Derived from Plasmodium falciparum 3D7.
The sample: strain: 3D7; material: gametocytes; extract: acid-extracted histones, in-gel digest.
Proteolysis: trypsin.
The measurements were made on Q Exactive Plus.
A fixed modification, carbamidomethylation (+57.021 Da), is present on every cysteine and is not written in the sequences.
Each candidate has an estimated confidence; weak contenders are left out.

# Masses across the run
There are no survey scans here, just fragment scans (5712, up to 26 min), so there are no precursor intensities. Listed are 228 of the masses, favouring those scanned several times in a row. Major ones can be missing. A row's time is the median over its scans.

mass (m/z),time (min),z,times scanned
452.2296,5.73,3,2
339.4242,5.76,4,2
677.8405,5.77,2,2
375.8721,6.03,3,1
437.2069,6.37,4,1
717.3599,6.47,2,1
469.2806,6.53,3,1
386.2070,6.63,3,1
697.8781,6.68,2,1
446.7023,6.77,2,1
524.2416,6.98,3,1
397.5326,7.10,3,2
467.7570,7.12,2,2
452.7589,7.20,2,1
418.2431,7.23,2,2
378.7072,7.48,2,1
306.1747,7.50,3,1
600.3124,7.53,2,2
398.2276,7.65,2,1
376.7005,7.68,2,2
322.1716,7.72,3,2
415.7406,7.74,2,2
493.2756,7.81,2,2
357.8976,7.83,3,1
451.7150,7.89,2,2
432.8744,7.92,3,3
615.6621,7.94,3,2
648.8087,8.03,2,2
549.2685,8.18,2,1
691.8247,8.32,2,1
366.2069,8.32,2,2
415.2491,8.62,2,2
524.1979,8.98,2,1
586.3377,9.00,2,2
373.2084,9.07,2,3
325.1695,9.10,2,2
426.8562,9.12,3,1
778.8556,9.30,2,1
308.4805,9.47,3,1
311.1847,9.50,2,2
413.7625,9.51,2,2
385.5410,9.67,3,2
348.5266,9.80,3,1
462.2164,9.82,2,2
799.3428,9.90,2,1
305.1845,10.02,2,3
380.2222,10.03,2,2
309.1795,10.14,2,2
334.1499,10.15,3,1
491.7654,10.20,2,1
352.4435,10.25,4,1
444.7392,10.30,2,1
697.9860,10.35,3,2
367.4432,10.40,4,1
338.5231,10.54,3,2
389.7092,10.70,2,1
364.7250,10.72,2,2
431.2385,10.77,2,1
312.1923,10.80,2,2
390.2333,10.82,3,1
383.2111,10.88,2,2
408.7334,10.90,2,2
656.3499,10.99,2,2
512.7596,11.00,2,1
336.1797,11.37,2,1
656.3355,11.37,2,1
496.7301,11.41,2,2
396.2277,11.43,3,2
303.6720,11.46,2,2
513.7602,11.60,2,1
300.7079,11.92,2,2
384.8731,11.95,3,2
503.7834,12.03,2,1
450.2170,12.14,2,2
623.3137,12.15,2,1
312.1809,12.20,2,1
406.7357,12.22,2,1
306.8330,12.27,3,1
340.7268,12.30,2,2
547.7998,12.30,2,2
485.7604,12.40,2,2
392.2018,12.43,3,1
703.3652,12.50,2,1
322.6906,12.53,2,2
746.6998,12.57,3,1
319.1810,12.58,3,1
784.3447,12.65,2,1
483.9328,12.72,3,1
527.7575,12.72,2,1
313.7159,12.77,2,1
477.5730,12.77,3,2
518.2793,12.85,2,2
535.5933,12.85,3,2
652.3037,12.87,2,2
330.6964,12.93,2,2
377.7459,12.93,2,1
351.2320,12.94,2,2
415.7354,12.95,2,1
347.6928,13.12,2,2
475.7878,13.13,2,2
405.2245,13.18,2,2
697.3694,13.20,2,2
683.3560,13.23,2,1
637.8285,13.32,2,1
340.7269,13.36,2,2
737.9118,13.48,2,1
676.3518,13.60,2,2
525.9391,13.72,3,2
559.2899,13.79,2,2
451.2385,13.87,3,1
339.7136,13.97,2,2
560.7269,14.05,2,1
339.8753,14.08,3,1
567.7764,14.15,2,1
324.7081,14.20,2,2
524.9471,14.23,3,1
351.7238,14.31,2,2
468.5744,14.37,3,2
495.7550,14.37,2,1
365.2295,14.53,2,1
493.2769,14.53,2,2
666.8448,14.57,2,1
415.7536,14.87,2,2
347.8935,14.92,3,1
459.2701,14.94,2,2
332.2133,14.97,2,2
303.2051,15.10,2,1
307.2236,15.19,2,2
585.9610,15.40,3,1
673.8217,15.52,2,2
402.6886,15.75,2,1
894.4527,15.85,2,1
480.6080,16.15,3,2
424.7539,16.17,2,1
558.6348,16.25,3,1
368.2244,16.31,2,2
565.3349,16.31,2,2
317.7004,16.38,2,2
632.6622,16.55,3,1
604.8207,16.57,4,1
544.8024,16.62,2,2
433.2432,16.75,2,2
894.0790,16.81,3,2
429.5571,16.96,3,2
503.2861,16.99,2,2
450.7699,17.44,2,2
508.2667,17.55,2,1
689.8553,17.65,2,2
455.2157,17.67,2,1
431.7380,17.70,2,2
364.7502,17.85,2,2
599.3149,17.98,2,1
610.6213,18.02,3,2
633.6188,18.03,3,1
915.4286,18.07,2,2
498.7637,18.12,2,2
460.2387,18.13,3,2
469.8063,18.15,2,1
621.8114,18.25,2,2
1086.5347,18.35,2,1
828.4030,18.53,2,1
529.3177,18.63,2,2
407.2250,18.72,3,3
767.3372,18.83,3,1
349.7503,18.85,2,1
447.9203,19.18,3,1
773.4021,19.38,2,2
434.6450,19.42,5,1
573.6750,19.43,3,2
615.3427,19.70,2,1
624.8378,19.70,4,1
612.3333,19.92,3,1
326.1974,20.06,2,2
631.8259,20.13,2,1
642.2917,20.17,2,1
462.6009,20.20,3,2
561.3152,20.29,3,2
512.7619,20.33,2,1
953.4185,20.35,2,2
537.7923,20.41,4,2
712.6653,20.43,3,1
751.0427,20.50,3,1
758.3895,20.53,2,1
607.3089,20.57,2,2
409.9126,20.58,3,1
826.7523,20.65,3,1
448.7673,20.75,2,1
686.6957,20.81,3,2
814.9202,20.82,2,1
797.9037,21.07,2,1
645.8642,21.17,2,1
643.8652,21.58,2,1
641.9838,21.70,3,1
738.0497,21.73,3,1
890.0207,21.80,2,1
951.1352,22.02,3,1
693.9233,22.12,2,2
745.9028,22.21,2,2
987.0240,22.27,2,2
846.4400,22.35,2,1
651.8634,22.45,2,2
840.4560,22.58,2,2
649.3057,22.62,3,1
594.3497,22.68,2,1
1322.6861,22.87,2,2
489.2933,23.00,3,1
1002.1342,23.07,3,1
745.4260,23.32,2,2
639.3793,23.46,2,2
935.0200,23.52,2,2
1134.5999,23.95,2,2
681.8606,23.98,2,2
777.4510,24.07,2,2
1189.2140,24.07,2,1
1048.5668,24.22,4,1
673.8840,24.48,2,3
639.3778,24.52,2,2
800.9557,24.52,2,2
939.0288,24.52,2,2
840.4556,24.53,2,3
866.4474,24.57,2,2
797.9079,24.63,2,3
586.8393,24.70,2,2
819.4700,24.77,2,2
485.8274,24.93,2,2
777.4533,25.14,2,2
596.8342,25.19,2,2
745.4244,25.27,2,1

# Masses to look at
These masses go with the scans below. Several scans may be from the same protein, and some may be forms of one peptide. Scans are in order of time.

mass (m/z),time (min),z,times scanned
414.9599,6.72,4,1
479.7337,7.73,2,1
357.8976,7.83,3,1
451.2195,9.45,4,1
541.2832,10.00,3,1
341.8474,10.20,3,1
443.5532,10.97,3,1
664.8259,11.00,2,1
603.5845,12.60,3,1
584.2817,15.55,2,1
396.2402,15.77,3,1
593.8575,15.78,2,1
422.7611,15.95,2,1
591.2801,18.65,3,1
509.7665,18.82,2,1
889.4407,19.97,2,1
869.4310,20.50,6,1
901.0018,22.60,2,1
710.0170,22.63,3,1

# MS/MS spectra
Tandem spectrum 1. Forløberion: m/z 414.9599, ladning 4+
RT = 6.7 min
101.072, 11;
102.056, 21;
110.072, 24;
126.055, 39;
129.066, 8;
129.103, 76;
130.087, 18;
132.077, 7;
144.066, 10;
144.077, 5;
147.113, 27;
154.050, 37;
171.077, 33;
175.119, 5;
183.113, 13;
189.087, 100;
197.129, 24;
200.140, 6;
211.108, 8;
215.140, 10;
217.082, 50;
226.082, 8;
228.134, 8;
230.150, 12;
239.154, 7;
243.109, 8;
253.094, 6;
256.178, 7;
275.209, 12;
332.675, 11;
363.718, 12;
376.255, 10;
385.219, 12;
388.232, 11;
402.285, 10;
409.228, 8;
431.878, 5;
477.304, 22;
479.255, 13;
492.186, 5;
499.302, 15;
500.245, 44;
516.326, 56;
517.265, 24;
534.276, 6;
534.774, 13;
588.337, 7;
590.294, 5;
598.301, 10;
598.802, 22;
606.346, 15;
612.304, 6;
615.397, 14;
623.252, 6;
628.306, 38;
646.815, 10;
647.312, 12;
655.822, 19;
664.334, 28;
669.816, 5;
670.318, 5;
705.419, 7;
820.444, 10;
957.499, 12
What it could be:
#1 SELNQQHDVETTKK - firm, 99%
Source protein: 40S ribosomal protein S6 (PF3D7_1342000, Q8IDR9)
Fragment matches:
Q immonium	101.07
E immonium	102.06
H immonium	110.07
y1-H2O	129.10
y1-NH3	130.09
y1	147.11
a2	189.09
b2	217.08
y4-H2O^2+	230.15
y4^2+	239.15
y2	275.21
y3	376.26
y4	477.30
y8^2+	479.26
y9-H2O^2+	534.28
y9-NH3^2+	534.77
y5-H2O	588.34
y10-H2O^2+	598.30
y10-NH3^2+	598.80
y5	606.35
y11-NH3^2+	655.82
y11^2+	664.33
y6	705.42
y7	820.44
y8	957.50

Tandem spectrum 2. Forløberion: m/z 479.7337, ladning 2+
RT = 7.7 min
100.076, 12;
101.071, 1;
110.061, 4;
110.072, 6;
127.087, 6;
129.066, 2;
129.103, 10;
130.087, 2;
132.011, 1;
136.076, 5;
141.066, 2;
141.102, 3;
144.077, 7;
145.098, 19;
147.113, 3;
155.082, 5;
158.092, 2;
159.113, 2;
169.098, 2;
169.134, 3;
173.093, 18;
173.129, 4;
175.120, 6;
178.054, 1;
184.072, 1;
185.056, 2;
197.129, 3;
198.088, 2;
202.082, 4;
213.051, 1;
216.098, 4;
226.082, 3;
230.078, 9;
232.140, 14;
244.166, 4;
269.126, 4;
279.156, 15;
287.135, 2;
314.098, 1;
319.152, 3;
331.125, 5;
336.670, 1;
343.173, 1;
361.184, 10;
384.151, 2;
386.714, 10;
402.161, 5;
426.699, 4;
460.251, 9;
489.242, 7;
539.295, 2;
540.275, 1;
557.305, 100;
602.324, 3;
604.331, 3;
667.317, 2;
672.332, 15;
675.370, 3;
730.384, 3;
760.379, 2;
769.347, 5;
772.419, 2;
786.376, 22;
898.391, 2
What it could be:
#1 ATNDPVEGR - firm, 99%
Source protein: Hexokinase (HK, Q02155)
Fragment matches:
a2	145.10
b2-H2O	155.08
y1-NH3	158.09
PV-CO internal	169.13
b2	173.09
y1	175.12
PV internal	197.13
TN-H2O internal	198.09
ND-CO internal	202.08
TN internal	216.10
ND internal	230.08
y2	232.14
b3-H2O	269.13
y5^2+	279.16
b3	287.14
TND internal	331.13
y6^2+	336.67
y3-H2O	343.17
y3	361.18
b4-H2O	384.15
b4	402.16
y4	460.25
y5-H2O	539.30
y5-NH3	540.28
y5	557.31
y6	672.33
y7-NH3	769.35
y7	786.38

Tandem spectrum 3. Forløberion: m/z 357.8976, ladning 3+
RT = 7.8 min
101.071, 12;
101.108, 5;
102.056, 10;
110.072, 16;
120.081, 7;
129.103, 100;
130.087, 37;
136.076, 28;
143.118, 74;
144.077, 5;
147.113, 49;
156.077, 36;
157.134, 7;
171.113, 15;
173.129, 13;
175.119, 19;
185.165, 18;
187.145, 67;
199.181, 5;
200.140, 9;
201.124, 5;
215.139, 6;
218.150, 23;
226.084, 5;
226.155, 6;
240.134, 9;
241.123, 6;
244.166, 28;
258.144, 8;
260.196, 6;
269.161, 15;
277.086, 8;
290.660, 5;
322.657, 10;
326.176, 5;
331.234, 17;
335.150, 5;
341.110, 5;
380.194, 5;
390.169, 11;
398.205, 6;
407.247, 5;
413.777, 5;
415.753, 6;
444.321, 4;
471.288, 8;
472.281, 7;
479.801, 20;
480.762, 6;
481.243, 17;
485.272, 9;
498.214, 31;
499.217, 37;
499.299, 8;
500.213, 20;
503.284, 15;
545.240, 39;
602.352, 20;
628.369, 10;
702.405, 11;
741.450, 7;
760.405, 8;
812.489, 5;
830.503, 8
What it could be:
#1 LKKEEILAK - firm, 99%
Source protein: Tudor staphylococcal nuclease (PF3D7_1136300, Q8II01)
Fragment matches:
K immonium	101.11
E immonium	102.06
y1-H2O	129.10
y1-NH3	130.09
y1	147.11
y2-H2O	200.14
y2-NH3	201.12
y2	218.15
y3	331.23
y7-NH3^2+	407.25
y7^2+	415.75
y4	444.32
y8-NH3^2+	471.29
y8^2+	479.80
b5	628.37
y6	702.41
b6	741.45
y7-H2O	812.49
y7	830.50

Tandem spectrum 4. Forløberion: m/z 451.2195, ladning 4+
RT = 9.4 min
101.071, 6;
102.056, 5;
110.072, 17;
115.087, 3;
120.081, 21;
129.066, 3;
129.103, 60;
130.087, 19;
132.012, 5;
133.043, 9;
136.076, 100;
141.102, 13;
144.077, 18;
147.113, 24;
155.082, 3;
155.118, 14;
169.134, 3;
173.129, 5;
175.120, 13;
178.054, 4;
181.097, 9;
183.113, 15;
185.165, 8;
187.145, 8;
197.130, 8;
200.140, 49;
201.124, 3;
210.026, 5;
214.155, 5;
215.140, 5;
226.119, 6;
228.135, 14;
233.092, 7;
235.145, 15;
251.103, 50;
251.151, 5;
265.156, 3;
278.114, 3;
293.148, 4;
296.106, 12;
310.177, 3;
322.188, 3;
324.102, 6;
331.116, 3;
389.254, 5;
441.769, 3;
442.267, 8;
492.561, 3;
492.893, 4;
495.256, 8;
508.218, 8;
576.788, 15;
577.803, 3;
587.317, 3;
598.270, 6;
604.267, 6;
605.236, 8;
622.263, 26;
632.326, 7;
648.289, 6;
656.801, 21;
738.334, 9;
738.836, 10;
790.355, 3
What it could be:
#1 NIVYCYNDKNENKK - firm, 99%
Source protein: Tudor staphylococcal nuclease (PF3D7_1136300, Q8II01)
Fragment matches:
E immonium	102.06
y1-H2O	129.10
y1-NH3	130.09
C(cam) immonium	133.04
Y immonium	136.08
y1	147.11
a2	200.14
b2	228.14
b3-NH3	310.18
y3	389.25
y11^3+	492.56
y11^3+ M+1	492.89
y8^2+	495.26
y9^2+	576.79
y10-NH3^2+	648.29
y10^2+	656.80
y11^2+	738.33
y11^2+ M+1	738.84

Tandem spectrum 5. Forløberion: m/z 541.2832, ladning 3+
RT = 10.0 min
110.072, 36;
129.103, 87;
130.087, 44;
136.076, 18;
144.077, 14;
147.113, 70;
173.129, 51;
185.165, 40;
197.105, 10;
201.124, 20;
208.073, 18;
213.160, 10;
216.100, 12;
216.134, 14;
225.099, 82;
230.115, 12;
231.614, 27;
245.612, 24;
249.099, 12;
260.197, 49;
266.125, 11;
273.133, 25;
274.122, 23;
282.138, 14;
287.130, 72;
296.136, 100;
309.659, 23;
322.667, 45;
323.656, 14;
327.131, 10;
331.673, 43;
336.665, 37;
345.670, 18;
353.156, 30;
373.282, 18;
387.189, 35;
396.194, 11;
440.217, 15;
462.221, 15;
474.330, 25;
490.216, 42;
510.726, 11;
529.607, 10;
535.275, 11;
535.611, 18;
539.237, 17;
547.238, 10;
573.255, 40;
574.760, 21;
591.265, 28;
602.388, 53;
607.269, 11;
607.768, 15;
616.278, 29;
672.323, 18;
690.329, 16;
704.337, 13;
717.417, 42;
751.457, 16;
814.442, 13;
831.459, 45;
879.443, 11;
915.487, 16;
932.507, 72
What it could be:
#1 SHQHTVTNDGATILK - firm, 99%
Source protein: CCT-beta (PF3D7_0306800, O97247)
Fragment matches:
H immonium	110.07
y1-H2O	129.10
y1-NH3	130.09
y1	147.11
TV-CO internal	173.13
a2	197.11
TV internal	201.12
TN internal	216.10
b2	225.10
GAT internal	230.12
b4^2+	245.61
y2	260.20
HQ internal	266.13
b5-H2O^2+	287.13
b5^2+	296.14
b6-H2O^2+	336.67
b6^2+	345.67
b3	353.16
y3	373.28
b7-H2O^2+	387.19
b7^2+	396.19
a4	462.22
y4	474.33
b4	490.22
b9^2+	510.73
prec-H2O^3+	535.28
prec-NH3^3+	535.61
b10^2+	539.24
b5-H2O	573.26
b11^2+	574.76
b5	591.27
y6	602.39
b12-H2O^2+	616.28
b6-H2O	672.32
b6	690.33
y7	717.42
y8	831.46
y9-NH3	915.49
y9	932.51

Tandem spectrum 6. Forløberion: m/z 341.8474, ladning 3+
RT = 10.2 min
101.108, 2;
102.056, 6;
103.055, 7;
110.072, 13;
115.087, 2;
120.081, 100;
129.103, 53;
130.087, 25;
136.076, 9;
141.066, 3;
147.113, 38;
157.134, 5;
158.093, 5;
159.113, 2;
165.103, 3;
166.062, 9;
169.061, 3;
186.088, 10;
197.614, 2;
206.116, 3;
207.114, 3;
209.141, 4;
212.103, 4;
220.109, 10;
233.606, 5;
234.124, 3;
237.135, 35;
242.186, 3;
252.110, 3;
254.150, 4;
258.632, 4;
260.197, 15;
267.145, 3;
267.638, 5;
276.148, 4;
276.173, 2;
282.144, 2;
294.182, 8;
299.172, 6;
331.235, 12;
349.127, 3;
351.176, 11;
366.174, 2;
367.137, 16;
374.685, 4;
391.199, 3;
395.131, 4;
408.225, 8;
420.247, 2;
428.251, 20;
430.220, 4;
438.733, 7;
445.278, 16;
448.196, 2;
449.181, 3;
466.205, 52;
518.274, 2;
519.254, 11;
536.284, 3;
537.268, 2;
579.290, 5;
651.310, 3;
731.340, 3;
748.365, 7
What it could be:
#1 FKPNENFK - firm, 99%
Source protein: Cytochrome c1, putative (PF3D7_1462700, Q8I6U9)
Fragment matches:
K immonium	101.11
E immonium	102.06
F immonium	120.08
y1-H2O	129.10
y1-NH3	130.09
y1	147.11
b2	276.17
y2	294.18
y6-NH3^2+	366.17
y6^2+	374.69
y3-NH3	391.20
y3	408.23
y7-NH3^2+	430.22
y7^2+	438.73
y4-H2O	519.25
y4	537.27
y5	651.31
y6-NH3	731.34
y6	748.37
Probable co-eluting peptide: VHNDLNALK, 3+, precursor 341.86. Ions: b2 237.14, y2 260.20, y3 331.24, b3 351.18, y4 445.28, b4 466.21, b5 579.29

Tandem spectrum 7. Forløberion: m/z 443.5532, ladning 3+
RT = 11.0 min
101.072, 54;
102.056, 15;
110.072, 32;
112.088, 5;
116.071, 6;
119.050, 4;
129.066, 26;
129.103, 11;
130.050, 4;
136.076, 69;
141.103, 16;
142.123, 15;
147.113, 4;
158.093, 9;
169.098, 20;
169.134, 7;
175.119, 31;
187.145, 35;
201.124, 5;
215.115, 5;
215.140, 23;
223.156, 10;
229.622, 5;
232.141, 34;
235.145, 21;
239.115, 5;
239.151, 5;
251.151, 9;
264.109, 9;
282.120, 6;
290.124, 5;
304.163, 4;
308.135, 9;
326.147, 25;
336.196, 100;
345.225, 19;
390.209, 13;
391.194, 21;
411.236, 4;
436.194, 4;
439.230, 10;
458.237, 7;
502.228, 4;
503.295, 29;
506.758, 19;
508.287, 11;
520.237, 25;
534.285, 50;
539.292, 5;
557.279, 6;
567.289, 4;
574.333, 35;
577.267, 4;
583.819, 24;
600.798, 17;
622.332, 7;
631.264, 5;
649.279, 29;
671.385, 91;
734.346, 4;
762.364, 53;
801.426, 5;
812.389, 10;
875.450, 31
What it could be:
#1 GASTHILEESER - firm, 99%
Source protein: CCT-beta (PF3D7_0306800, O97247)
Fragment matches:
a2	101.07
E immonium	102.06
H immonium	110.07
R-NH3 immonium	112.09
b2	129.07
y1-NH3	158.09
y1	175.12
y2	304.16
STH-H2O internal	308.14
STH internal	326.15
y3	391.19
b5-H2O	436.19
STHI internal	439.23
y4-H2O	502.23
y8^2+	506.76
y4	520.24
a6	539.29
y9^2+	557.28
b6	567.29
y10^2+	600.80
y5-H2O	631.26
y5	649.28
y6	762.36
y7	875.45

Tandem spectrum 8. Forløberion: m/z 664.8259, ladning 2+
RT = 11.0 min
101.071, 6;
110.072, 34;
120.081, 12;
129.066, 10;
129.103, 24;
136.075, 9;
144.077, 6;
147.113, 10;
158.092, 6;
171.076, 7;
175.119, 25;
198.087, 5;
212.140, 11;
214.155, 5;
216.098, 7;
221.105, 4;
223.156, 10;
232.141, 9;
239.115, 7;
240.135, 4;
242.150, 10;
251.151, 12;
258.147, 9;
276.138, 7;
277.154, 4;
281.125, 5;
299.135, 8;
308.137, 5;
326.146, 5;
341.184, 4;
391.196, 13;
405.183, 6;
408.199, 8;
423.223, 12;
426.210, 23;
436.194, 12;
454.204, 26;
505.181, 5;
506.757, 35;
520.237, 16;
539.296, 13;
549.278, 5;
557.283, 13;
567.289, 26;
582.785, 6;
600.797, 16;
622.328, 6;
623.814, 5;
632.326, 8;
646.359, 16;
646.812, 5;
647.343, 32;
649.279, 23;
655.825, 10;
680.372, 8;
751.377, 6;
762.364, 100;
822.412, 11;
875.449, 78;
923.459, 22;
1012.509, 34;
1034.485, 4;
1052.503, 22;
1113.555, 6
Same neutral mass as scan 7, at another charge and at about the same time. Recurring here: that scan's y3, y4, y5, y6, y7, y8^2+, y9^2+ and y10^2+.
What it could be:
#1 GASTHILEESER - firm, 99%
Source protein: CCT-beta (PF3D7_0306800, O97247)
Fragment matches:
a2	101.07
H immonium	110.07
b2	129.07
y1-NH3	158.09
y1	175.12
b3-H2O	198.09
b3	216.10
TH-H2O internal	221.11
HI-CO internal	223.16
TH internal	239.12
HI internal	251.15
b4-H2O	299.14
STH-H2O internal	308.14
STH internal	326.15
y3	391.20
a5	426.21
b5-H2O	436.19
b5	454.20
y8^2+	506.76
y4	520.24
a6	539.30
b6-H2O	549.28
y9^2+	557.28
b6	567.29
y10^2+	600.80
y5	649.28
prec-H2O^2+	655.83
b7	680.37
y6	762.36
y7	875.45
y8	1012.51
y9	1113.56

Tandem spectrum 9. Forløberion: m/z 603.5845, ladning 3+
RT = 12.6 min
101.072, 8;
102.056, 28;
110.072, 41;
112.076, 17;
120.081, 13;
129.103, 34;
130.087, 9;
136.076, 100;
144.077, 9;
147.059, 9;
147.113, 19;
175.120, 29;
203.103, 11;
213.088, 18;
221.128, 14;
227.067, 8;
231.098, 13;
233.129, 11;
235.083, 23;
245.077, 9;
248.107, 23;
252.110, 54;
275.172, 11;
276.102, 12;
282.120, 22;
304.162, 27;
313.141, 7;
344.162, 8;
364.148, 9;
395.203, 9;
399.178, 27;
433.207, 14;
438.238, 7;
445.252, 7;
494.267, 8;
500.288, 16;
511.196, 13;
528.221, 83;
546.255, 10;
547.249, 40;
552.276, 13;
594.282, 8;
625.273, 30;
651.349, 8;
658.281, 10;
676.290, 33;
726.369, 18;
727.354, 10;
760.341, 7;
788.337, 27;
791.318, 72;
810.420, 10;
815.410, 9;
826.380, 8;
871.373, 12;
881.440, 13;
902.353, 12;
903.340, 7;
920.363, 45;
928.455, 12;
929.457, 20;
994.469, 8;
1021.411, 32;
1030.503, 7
What it could be:
#1 NHFEPYTEDENEER - firm, 99%
Source protein: Cytochrome c1, putative (PF3D7_1462700, Q8I6U9)
Fragment matches:
E immonium	102.06
H immonium	110.07
F immonium	120.08
Y immonium	136.08
y1	175.12
TE-CO internal	203.10
TE-H2O internal	213.09
ED-H2O internal	227.07
TE internal	231.10
b2-NH3	235.08
ED internal	245.08
b2	252.11
y2	304.16
b5^2+	313.14
b3	399.18
y3	433.21
b4-NH3	511.20
b4	528.22
y4	547.25
b5	625.27
y5-H2O	658.28
y5	676.29
a6	760.34
b6	788.34
y6	791.32
b7-H2O	871.37
y7-H2O	902.35
y7-NH3	903.34
y7	920.36
y8	1021.41

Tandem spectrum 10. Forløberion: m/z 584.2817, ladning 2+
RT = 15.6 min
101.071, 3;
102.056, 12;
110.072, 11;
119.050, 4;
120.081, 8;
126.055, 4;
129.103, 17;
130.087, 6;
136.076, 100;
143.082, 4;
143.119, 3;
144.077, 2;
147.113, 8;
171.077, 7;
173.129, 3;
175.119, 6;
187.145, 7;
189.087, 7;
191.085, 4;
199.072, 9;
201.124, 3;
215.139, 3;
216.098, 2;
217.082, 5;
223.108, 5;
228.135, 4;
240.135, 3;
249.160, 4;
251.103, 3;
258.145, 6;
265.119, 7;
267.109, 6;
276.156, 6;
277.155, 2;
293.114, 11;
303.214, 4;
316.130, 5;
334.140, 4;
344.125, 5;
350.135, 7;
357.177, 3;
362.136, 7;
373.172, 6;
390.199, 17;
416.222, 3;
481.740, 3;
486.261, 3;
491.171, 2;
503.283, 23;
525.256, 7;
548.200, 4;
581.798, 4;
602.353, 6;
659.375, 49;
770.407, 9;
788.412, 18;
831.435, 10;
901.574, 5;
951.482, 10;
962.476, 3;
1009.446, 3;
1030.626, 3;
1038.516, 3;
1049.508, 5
What it could be:
#1 ESYEGVLNEK - firm, 99%
Source protein: Proteasome subunit alpha type-2 (PF3D7_0608500, C6KST3)
Fragment matches:
a1	102.06
y1-H2O	129.10
y1-NH3	130.09
Y immonium	136.08
y1	147.11
a2	189.09
b2-H2O	199.07
b2	217.08
SY-CO internal	223.11
LN internal	228.14
SY internal	251.10
y2-H2O	258.15
YE-CO internal	265.12
y2	276.16
YE internal	293.11
YEG internal	350.14
LNE internal	357.18
b3-H2O	362.14
y3-NH3	373.17
y3	390.20
y4-NH3	486.26
y4	503.28
b5-H2O	548.20
y5	602.35
y6	659.38
y7-H2O	770.41
y7	788.41
y8	951.48
y9	1038.52

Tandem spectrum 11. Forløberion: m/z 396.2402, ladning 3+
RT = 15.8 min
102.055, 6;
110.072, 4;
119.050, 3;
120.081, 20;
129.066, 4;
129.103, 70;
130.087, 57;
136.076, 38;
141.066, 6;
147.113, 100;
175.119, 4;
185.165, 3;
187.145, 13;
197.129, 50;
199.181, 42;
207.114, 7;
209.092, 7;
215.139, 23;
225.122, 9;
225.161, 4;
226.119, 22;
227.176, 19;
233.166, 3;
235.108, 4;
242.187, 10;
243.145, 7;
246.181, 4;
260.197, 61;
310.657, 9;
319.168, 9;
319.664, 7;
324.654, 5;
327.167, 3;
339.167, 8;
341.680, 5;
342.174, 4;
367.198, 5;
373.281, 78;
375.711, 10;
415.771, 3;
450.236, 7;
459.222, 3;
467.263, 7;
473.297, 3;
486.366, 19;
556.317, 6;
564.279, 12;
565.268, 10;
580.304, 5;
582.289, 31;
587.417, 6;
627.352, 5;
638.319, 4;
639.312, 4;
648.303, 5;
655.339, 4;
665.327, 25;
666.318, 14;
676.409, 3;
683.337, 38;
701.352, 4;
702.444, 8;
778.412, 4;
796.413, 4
What it could be:
#1 ELNKDTILLK - firm, 99%
Source protein: Uncharacterized protein (PF3D7_1416400, Q8ILT2)
Fragment matches:
a1	102.06
y1-H2O	129.10
y1-NH3	130.09
y1	147.11
y3^2+	187.15
IL-CO internal	199.18
a2	215.14
b2-H2O	225.12
IL internal	227.18
y2-H2O	242.19
NK internal	243.15
y2	260.20
b3-H2O	339.17
b6-H2O^2+	342.17
y3	373.28
y7^2+	415.77
NKDT internal	459.22
b4-H2O	467.26
y4	486.37
b5-H2O	582.29
y5	587.42
b6-H2O	683.34
b6	701.35
y6	702.44

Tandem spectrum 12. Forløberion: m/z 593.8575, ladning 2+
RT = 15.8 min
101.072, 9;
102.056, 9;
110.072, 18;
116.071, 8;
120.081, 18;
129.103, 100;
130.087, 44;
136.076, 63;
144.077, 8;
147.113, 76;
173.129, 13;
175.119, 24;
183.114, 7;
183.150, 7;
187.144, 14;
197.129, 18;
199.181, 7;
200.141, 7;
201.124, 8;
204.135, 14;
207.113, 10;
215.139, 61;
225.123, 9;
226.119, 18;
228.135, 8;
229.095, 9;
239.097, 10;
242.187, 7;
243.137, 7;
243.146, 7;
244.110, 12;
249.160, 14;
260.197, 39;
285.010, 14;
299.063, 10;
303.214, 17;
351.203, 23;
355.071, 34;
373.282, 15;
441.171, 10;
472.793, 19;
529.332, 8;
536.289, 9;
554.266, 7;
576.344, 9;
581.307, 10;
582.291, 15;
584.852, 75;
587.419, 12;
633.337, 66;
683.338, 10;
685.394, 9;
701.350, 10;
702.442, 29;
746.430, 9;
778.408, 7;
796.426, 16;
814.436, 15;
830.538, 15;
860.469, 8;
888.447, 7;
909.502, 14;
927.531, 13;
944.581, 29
Same neutral mass as scan 11, at another charge and at about the same time. Shared peaks include scan 11's b6, y1, y2, y3, y5 and y6.
What it could be:
#1 ELNKDTILLK - firm, 99%
Source protein: Uncharacterized protein (PF3D7_1416400, Q8ILT2)
Fragment matches:
a1	102.06
y1-H2O	129.10
y1-NH3	130.09
y1	147.11
LN-CO internal	200.14
a2	215.14
b2-H2O	225.12
LN internal	228.14
y2-H2O	242.19
b2	243.14
NK internal	243.15
y2	260.20
y3	373.28
y8^2+	472.79
y9^2+	529.33
b5-H2O	582.29
prec-H2O^2+	584.85
y5	587.42
b6-H2O	683.34
b6	701.35
y6	702.44
b7-H2O	796.43
b7	814.44
y7	830.54
b8-H2O	909.50
y8	944.58

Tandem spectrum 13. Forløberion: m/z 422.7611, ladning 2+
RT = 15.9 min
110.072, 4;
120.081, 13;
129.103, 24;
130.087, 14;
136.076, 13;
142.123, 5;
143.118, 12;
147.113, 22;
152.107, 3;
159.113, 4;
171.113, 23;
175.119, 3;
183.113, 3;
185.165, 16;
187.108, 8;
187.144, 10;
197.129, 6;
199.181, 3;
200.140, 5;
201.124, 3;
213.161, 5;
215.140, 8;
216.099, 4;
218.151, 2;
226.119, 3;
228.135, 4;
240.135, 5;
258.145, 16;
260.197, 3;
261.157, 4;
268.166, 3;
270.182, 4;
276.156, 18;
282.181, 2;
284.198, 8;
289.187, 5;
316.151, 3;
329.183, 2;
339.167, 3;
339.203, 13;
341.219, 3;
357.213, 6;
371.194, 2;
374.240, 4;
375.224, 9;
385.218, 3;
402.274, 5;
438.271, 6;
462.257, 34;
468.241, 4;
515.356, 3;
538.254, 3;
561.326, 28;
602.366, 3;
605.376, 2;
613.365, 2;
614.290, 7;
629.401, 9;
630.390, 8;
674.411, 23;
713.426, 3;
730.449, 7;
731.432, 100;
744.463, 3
What it could be:
#1 IGLVSVEK - firm, 99%
Source protein: Uncharacterized protein (PF3D7_1416400, Q8ILT2)
Fragment matches:
y1-H2O	129.10
y1-NH3	130.09
a2	143.12
y1	147.11
VS-CO internal	159.11
b2	171.11
LV-CO internal	185.17
VS internal	187.11
LV internal	213.16
y2-H2O	258.15
GLV internal	270.18
y2	276.16
b3	284.20
SVE internal	316.15
y3-H2O	357.21
y3	375.22
y4	462.26
y5	561.33
y6	674.41
y7-H2O	713.43
y7	731.43

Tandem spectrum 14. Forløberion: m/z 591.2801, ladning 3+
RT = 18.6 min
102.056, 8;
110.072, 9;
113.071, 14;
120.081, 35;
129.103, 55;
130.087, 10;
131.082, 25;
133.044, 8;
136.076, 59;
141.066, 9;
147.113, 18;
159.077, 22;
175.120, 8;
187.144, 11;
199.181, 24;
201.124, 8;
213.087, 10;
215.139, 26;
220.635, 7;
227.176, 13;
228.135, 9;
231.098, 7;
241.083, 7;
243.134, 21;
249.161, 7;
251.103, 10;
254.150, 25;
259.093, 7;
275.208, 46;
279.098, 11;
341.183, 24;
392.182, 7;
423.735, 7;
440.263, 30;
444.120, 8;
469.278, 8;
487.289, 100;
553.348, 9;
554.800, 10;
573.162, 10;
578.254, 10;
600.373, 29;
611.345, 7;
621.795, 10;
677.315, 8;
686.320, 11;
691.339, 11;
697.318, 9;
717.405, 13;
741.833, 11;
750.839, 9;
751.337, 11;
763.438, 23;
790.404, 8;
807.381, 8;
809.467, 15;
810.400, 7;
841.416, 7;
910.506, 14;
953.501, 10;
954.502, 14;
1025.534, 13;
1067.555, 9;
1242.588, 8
What it could be:
#1 GTLEEGCDFYLPDKK - firm, 99%
Source protein: Cytochrome c1, putative (PF3D7_1462700, Q8I6U9)
Fragment matches:
E immonium	102.06
F immonium	120.08
y1-H2O	129.10
y1-NH3	130.09
a2	131.08
C(cam) immonium	133.04
Y immonium	136.08
b2-H2O	141.07
y1	147.11
b2	159.08
TL-CO internal	187.14
PD internal	213.09
TL internal	215.14
EE-CO internal	231.10
EE-H2O internal	241.08
LE internal	243.13
b3-H2O	254.15
EE internal	259.09
y2	275.21
PDK internal	341.18
y4-H2O	469.28
y4	487.29
y5	600.37
y10^2+	621.80
y11-H2O^2+	677.32
y11^2+	686.32
y12-H2O^2+	741.83
y12^2+	750.84
y12^2+ M+1	751.34
y6	763.44
y13^2+	807.38
y7	910.51
y8	1025.53
y10	1242.59

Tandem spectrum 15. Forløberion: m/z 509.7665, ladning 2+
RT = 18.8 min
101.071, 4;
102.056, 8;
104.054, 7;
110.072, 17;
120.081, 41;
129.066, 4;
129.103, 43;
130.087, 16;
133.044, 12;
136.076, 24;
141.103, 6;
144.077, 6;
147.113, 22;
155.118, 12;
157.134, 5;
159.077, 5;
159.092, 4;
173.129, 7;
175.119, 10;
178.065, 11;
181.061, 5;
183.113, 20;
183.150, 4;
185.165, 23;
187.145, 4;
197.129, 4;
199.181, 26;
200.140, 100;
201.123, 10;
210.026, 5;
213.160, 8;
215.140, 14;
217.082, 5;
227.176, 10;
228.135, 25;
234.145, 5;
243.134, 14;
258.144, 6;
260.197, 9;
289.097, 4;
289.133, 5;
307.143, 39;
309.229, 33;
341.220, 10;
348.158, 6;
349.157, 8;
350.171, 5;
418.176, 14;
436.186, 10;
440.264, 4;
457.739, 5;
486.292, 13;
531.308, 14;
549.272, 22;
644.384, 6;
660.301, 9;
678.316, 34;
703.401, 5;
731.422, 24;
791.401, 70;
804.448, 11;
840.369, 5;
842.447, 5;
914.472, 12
What it could be:
#1 NLLELECK - firm, 99%
Source protein: Uncharacterized protein (PF3D7_1416400, Q8ILT2)
Fragment matches:
E immonium	102.06
y1-H2O	129.10
y1-NH3	130.09
C(cam) immonium	133.04
y1	147.11
a2	200.14
b2	228.14
y2-H2O	289.13
y2	307.14
b3	341.22
y3-H2O	418.18
y3	436.19
y4	549.27
y5-H2O	660.30
y5	678.32
y6	791.40

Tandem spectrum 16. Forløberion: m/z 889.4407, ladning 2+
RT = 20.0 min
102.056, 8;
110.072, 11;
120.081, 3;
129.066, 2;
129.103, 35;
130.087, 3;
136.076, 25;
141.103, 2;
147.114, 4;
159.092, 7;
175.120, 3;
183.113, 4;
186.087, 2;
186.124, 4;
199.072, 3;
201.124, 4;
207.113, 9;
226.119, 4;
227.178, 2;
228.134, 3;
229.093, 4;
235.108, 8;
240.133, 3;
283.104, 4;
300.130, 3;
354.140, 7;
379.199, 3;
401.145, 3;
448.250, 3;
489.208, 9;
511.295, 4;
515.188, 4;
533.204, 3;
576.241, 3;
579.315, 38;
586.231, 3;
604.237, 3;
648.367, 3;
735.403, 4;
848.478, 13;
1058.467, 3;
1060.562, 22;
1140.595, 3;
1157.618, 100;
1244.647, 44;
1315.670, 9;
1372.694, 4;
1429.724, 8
What it could be:
#1 YANGGASPPDLSSITTAR - firm, 99%
Source protein: Cytochrome c1, putative (PF3D7_1462700, Q8I6U9)
Fragment matches:
GA internal	129.07
Y immonium	136.08
y1	175.12
LS-H2O internal	183.11
AN internal	186.09
LS internal	201.12
a2	207.11
NGG internal	229.09
b2	235.11
ANGG internal	300.13
y4	448.25
y11^2+	579.32
b7-NH3	604.24
y6	648.37
y7	735.40
y8	848.48
y10	1060.56
y11-NH3	1140.60
y11	1157.62
y12	1244.65
y13	1315.67
y14	1372.69
y15	1429.72

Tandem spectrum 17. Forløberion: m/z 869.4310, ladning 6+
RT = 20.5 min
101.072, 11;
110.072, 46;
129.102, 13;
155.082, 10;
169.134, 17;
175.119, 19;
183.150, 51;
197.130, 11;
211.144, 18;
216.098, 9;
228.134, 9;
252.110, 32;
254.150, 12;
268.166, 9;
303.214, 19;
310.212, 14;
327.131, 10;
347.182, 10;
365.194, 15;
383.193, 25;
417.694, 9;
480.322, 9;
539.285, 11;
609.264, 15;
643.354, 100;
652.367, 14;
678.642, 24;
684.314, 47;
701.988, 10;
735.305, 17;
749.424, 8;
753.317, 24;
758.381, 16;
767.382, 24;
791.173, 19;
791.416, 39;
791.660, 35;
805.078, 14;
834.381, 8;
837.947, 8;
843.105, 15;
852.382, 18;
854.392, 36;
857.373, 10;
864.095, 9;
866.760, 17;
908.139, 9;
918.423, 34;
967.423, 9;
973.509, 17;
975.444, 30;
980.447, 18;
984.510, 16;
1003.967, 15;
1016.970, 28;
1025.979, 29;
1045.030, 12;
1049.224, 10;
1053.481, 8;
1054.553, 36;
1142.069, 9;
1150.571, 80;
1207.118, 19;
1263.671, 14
What it could be: unassigned

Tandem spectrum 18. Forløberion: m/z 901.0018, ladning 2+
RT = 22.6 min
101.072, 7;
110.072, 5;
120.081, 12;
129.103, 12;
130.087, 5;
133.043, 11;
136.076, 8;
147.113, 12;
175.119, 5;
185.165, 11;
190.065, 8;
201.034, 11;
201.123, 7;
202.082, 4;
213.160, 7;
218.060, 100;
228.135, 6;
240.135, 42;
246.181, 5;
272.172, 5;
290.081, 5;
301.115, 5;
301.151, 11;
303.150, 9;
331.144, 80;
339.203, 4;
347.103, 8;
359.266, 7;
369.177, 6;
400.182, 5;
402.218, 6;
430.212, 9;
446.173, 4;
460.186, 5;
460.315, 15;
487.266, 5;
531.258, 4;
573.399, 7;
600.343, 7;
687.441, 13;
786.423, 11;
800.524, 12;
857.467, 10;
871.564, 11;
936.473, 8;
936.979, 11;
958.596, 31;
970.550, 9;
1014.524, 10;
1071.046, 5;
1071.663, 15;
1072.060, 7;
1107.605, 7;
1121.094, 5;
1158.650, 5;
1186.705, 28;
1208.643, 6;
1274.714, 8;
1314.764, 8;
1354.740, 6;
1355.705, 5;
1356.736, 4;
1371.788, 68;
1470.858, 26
What it could be:
#1 GCIVGQDLSALNLTLVK - firm, 99%
Source protein: 40S ribosomal protein S6 (PF3D7_1342000, Q8IDR9)
Fragment matches:
Q immonium	101.07
y1-H2O	129.10
y1-NH3	130.09
C(cam) immonium	133.04
y1	147.11
IV-CO internal	185.17
a2	190.07
LS internal	201.12
IV internal	213.16
b2	218.06
LN internal	228.14
y2	246.18
GQD internal	301.12
a3	303.15
b3	331.14
y3	359.27
VGQD internal	400.18
a4	402.22
b4	430.21
y4	460.32
y5	573.40
y6	687.44
y7	800.52
y8	871.56
y9	958.60
y11	1186.71
y12	1314.76
y13	1371.79
y14	1470.86

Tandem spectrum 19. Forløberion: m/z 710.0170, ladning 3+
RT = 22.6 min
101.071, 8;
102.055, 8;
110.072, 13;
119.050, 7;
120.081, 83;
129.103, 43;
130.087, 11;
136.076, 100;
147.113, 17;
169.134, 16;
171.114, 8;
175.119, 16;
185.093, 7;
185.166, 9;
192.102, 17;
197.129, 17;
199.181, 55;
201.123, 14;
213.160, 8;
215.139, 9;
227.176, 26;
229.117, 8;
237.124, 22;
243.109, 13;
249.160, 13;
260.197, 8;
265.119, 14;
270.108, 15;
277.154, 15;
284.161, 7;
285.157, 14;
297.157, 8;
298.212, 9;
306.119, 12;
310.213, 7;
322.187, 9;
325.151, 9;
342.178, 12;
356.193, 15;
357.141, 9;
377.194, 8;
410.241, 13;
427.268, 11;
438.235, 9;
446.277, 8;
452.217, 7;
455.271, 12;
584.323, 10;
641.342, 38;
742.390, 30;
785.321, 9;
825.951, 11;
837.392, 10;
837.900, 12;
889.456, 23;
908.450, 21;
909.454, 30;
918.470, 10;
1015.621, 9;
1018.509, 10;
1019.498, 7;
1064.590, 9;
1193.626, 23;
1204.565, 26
What it could be:
#1 IGNAVPGDSIGEEFTGYVFR - firm, 99%
Source protein: 40S ribosomal protein S6 (PF3D7_1342000, Q8IDR9)
Fragment matches:
E immonium	102.06
F immonium	120.08
Y immonium	136.08
b2	171.11
y1	175.12
GNA internal	243.11
PGD internal	270.11
b3	285.16
y2	322.19
GNAV internal	342.18
b4	356.19
PGDS internal	357.14
b5-NH3	438.24
y4	584.32
y5	641.34
y6	742.39
y15^2+	837.39
y15^2+ M+1	837.90
y7	889.46
y8	1018.51
y10	1204.57

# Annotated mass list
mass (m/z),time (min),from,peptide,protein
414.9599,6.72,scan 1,SELNQQHDVETTKK,40S ribosomal protein S6 (Q8IDR9)
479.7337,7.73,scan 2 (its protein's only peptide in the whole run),ATNDPVEGR,HK (rests on one peptide)
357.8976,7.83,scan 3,LKKEEILAK,Tudor staphylococcal nuclease (Q8II01)
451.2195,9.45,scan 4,NIVYCYNDKNENKK,Tudor staphylococcal nuclease (Q8II01)
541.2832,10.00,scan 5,SHQHTVTNDGATILK,CCT-beta (O97247)
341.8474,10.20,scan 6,FKPNENFK,"Cytochrome c1, putative (Q8I6U9)"
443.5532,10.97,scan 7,GASTHILEESER,CCT-beta (O97247)
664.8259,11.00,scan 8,GASTHILEESER,CCT-beta (O97247)
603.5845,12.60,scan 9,NHFEPYTEDENEER,"Cytochrome c1, putative (Q8I6U9)"
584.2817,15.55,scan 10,ESYEGVLNEK,Proteasome subunit alpha type-2 (C6KST3)
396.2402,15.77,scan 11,ELNKDTILLK,Uncharacterized protein (Q8ILT2)
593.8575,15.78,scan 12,ELNKDTILLK,Uncharacterized protein (Q8ILT2)
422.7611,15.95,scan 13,IGLVSVEK,Uncharacterized protein (Q8ILT2)
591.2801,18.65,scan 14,GTLEEGCDFYLPDKK,"Cytochrome c1, putative (Q8I6U9)"
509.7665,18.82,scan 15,NLLELECK,Uncharacterized protein (Q8ILT2)
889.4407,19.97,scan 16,YANGGASPPDLSSITTAR,"Cytochrome c1, putative (Q8I6U9)"
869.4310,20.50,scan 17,unlabelled,-
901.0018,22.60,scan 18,GCIVGQDLSALNLTLVK,40S ribosomal protein S6 (Q8IDR9)
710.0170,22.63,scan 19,IGNAVPGDSIGEEFTGYVFR,40S ribosomal protein S6 (Q8IDR9)

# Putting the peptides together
- Scans 1, 18 and 19: 3 peptides of 40S ribosomal protein S6 (PF3D7_1342000, Q8IDR9). These scans cover residues 32-51, 99-115 and 217-230 of its 306 residues.
- Scans 3 and 4: 2 peptides of Tudor staphylococcal nuclease (PF3D7_1136300, Q8II01). These scans cover residues 148-161 and 1072-1080 of its 1098 residues.
- Scans 5, 7 and 8: 2 peptides of CCT-beta (PF3D7_0306800, O97247). These scans cover residues 60-74 and 379-390 of its 533 residues.
- Scans 6, 9, 14 and 16: 4 peptides of Cytochrome c1, putative (PF3D7_1462700, Q8I6U9). These scans cover residues 63-70, 83-97, 104-117 and 254-271 of its 394 residues.
- Scans 11, 12, 13 and 15: 3 peptides of Uncharacterized protein (PF3D7_1416400, Q8ILT2). These scans cover residues 10-19, 196-203 and 291-298 of its 646 residues.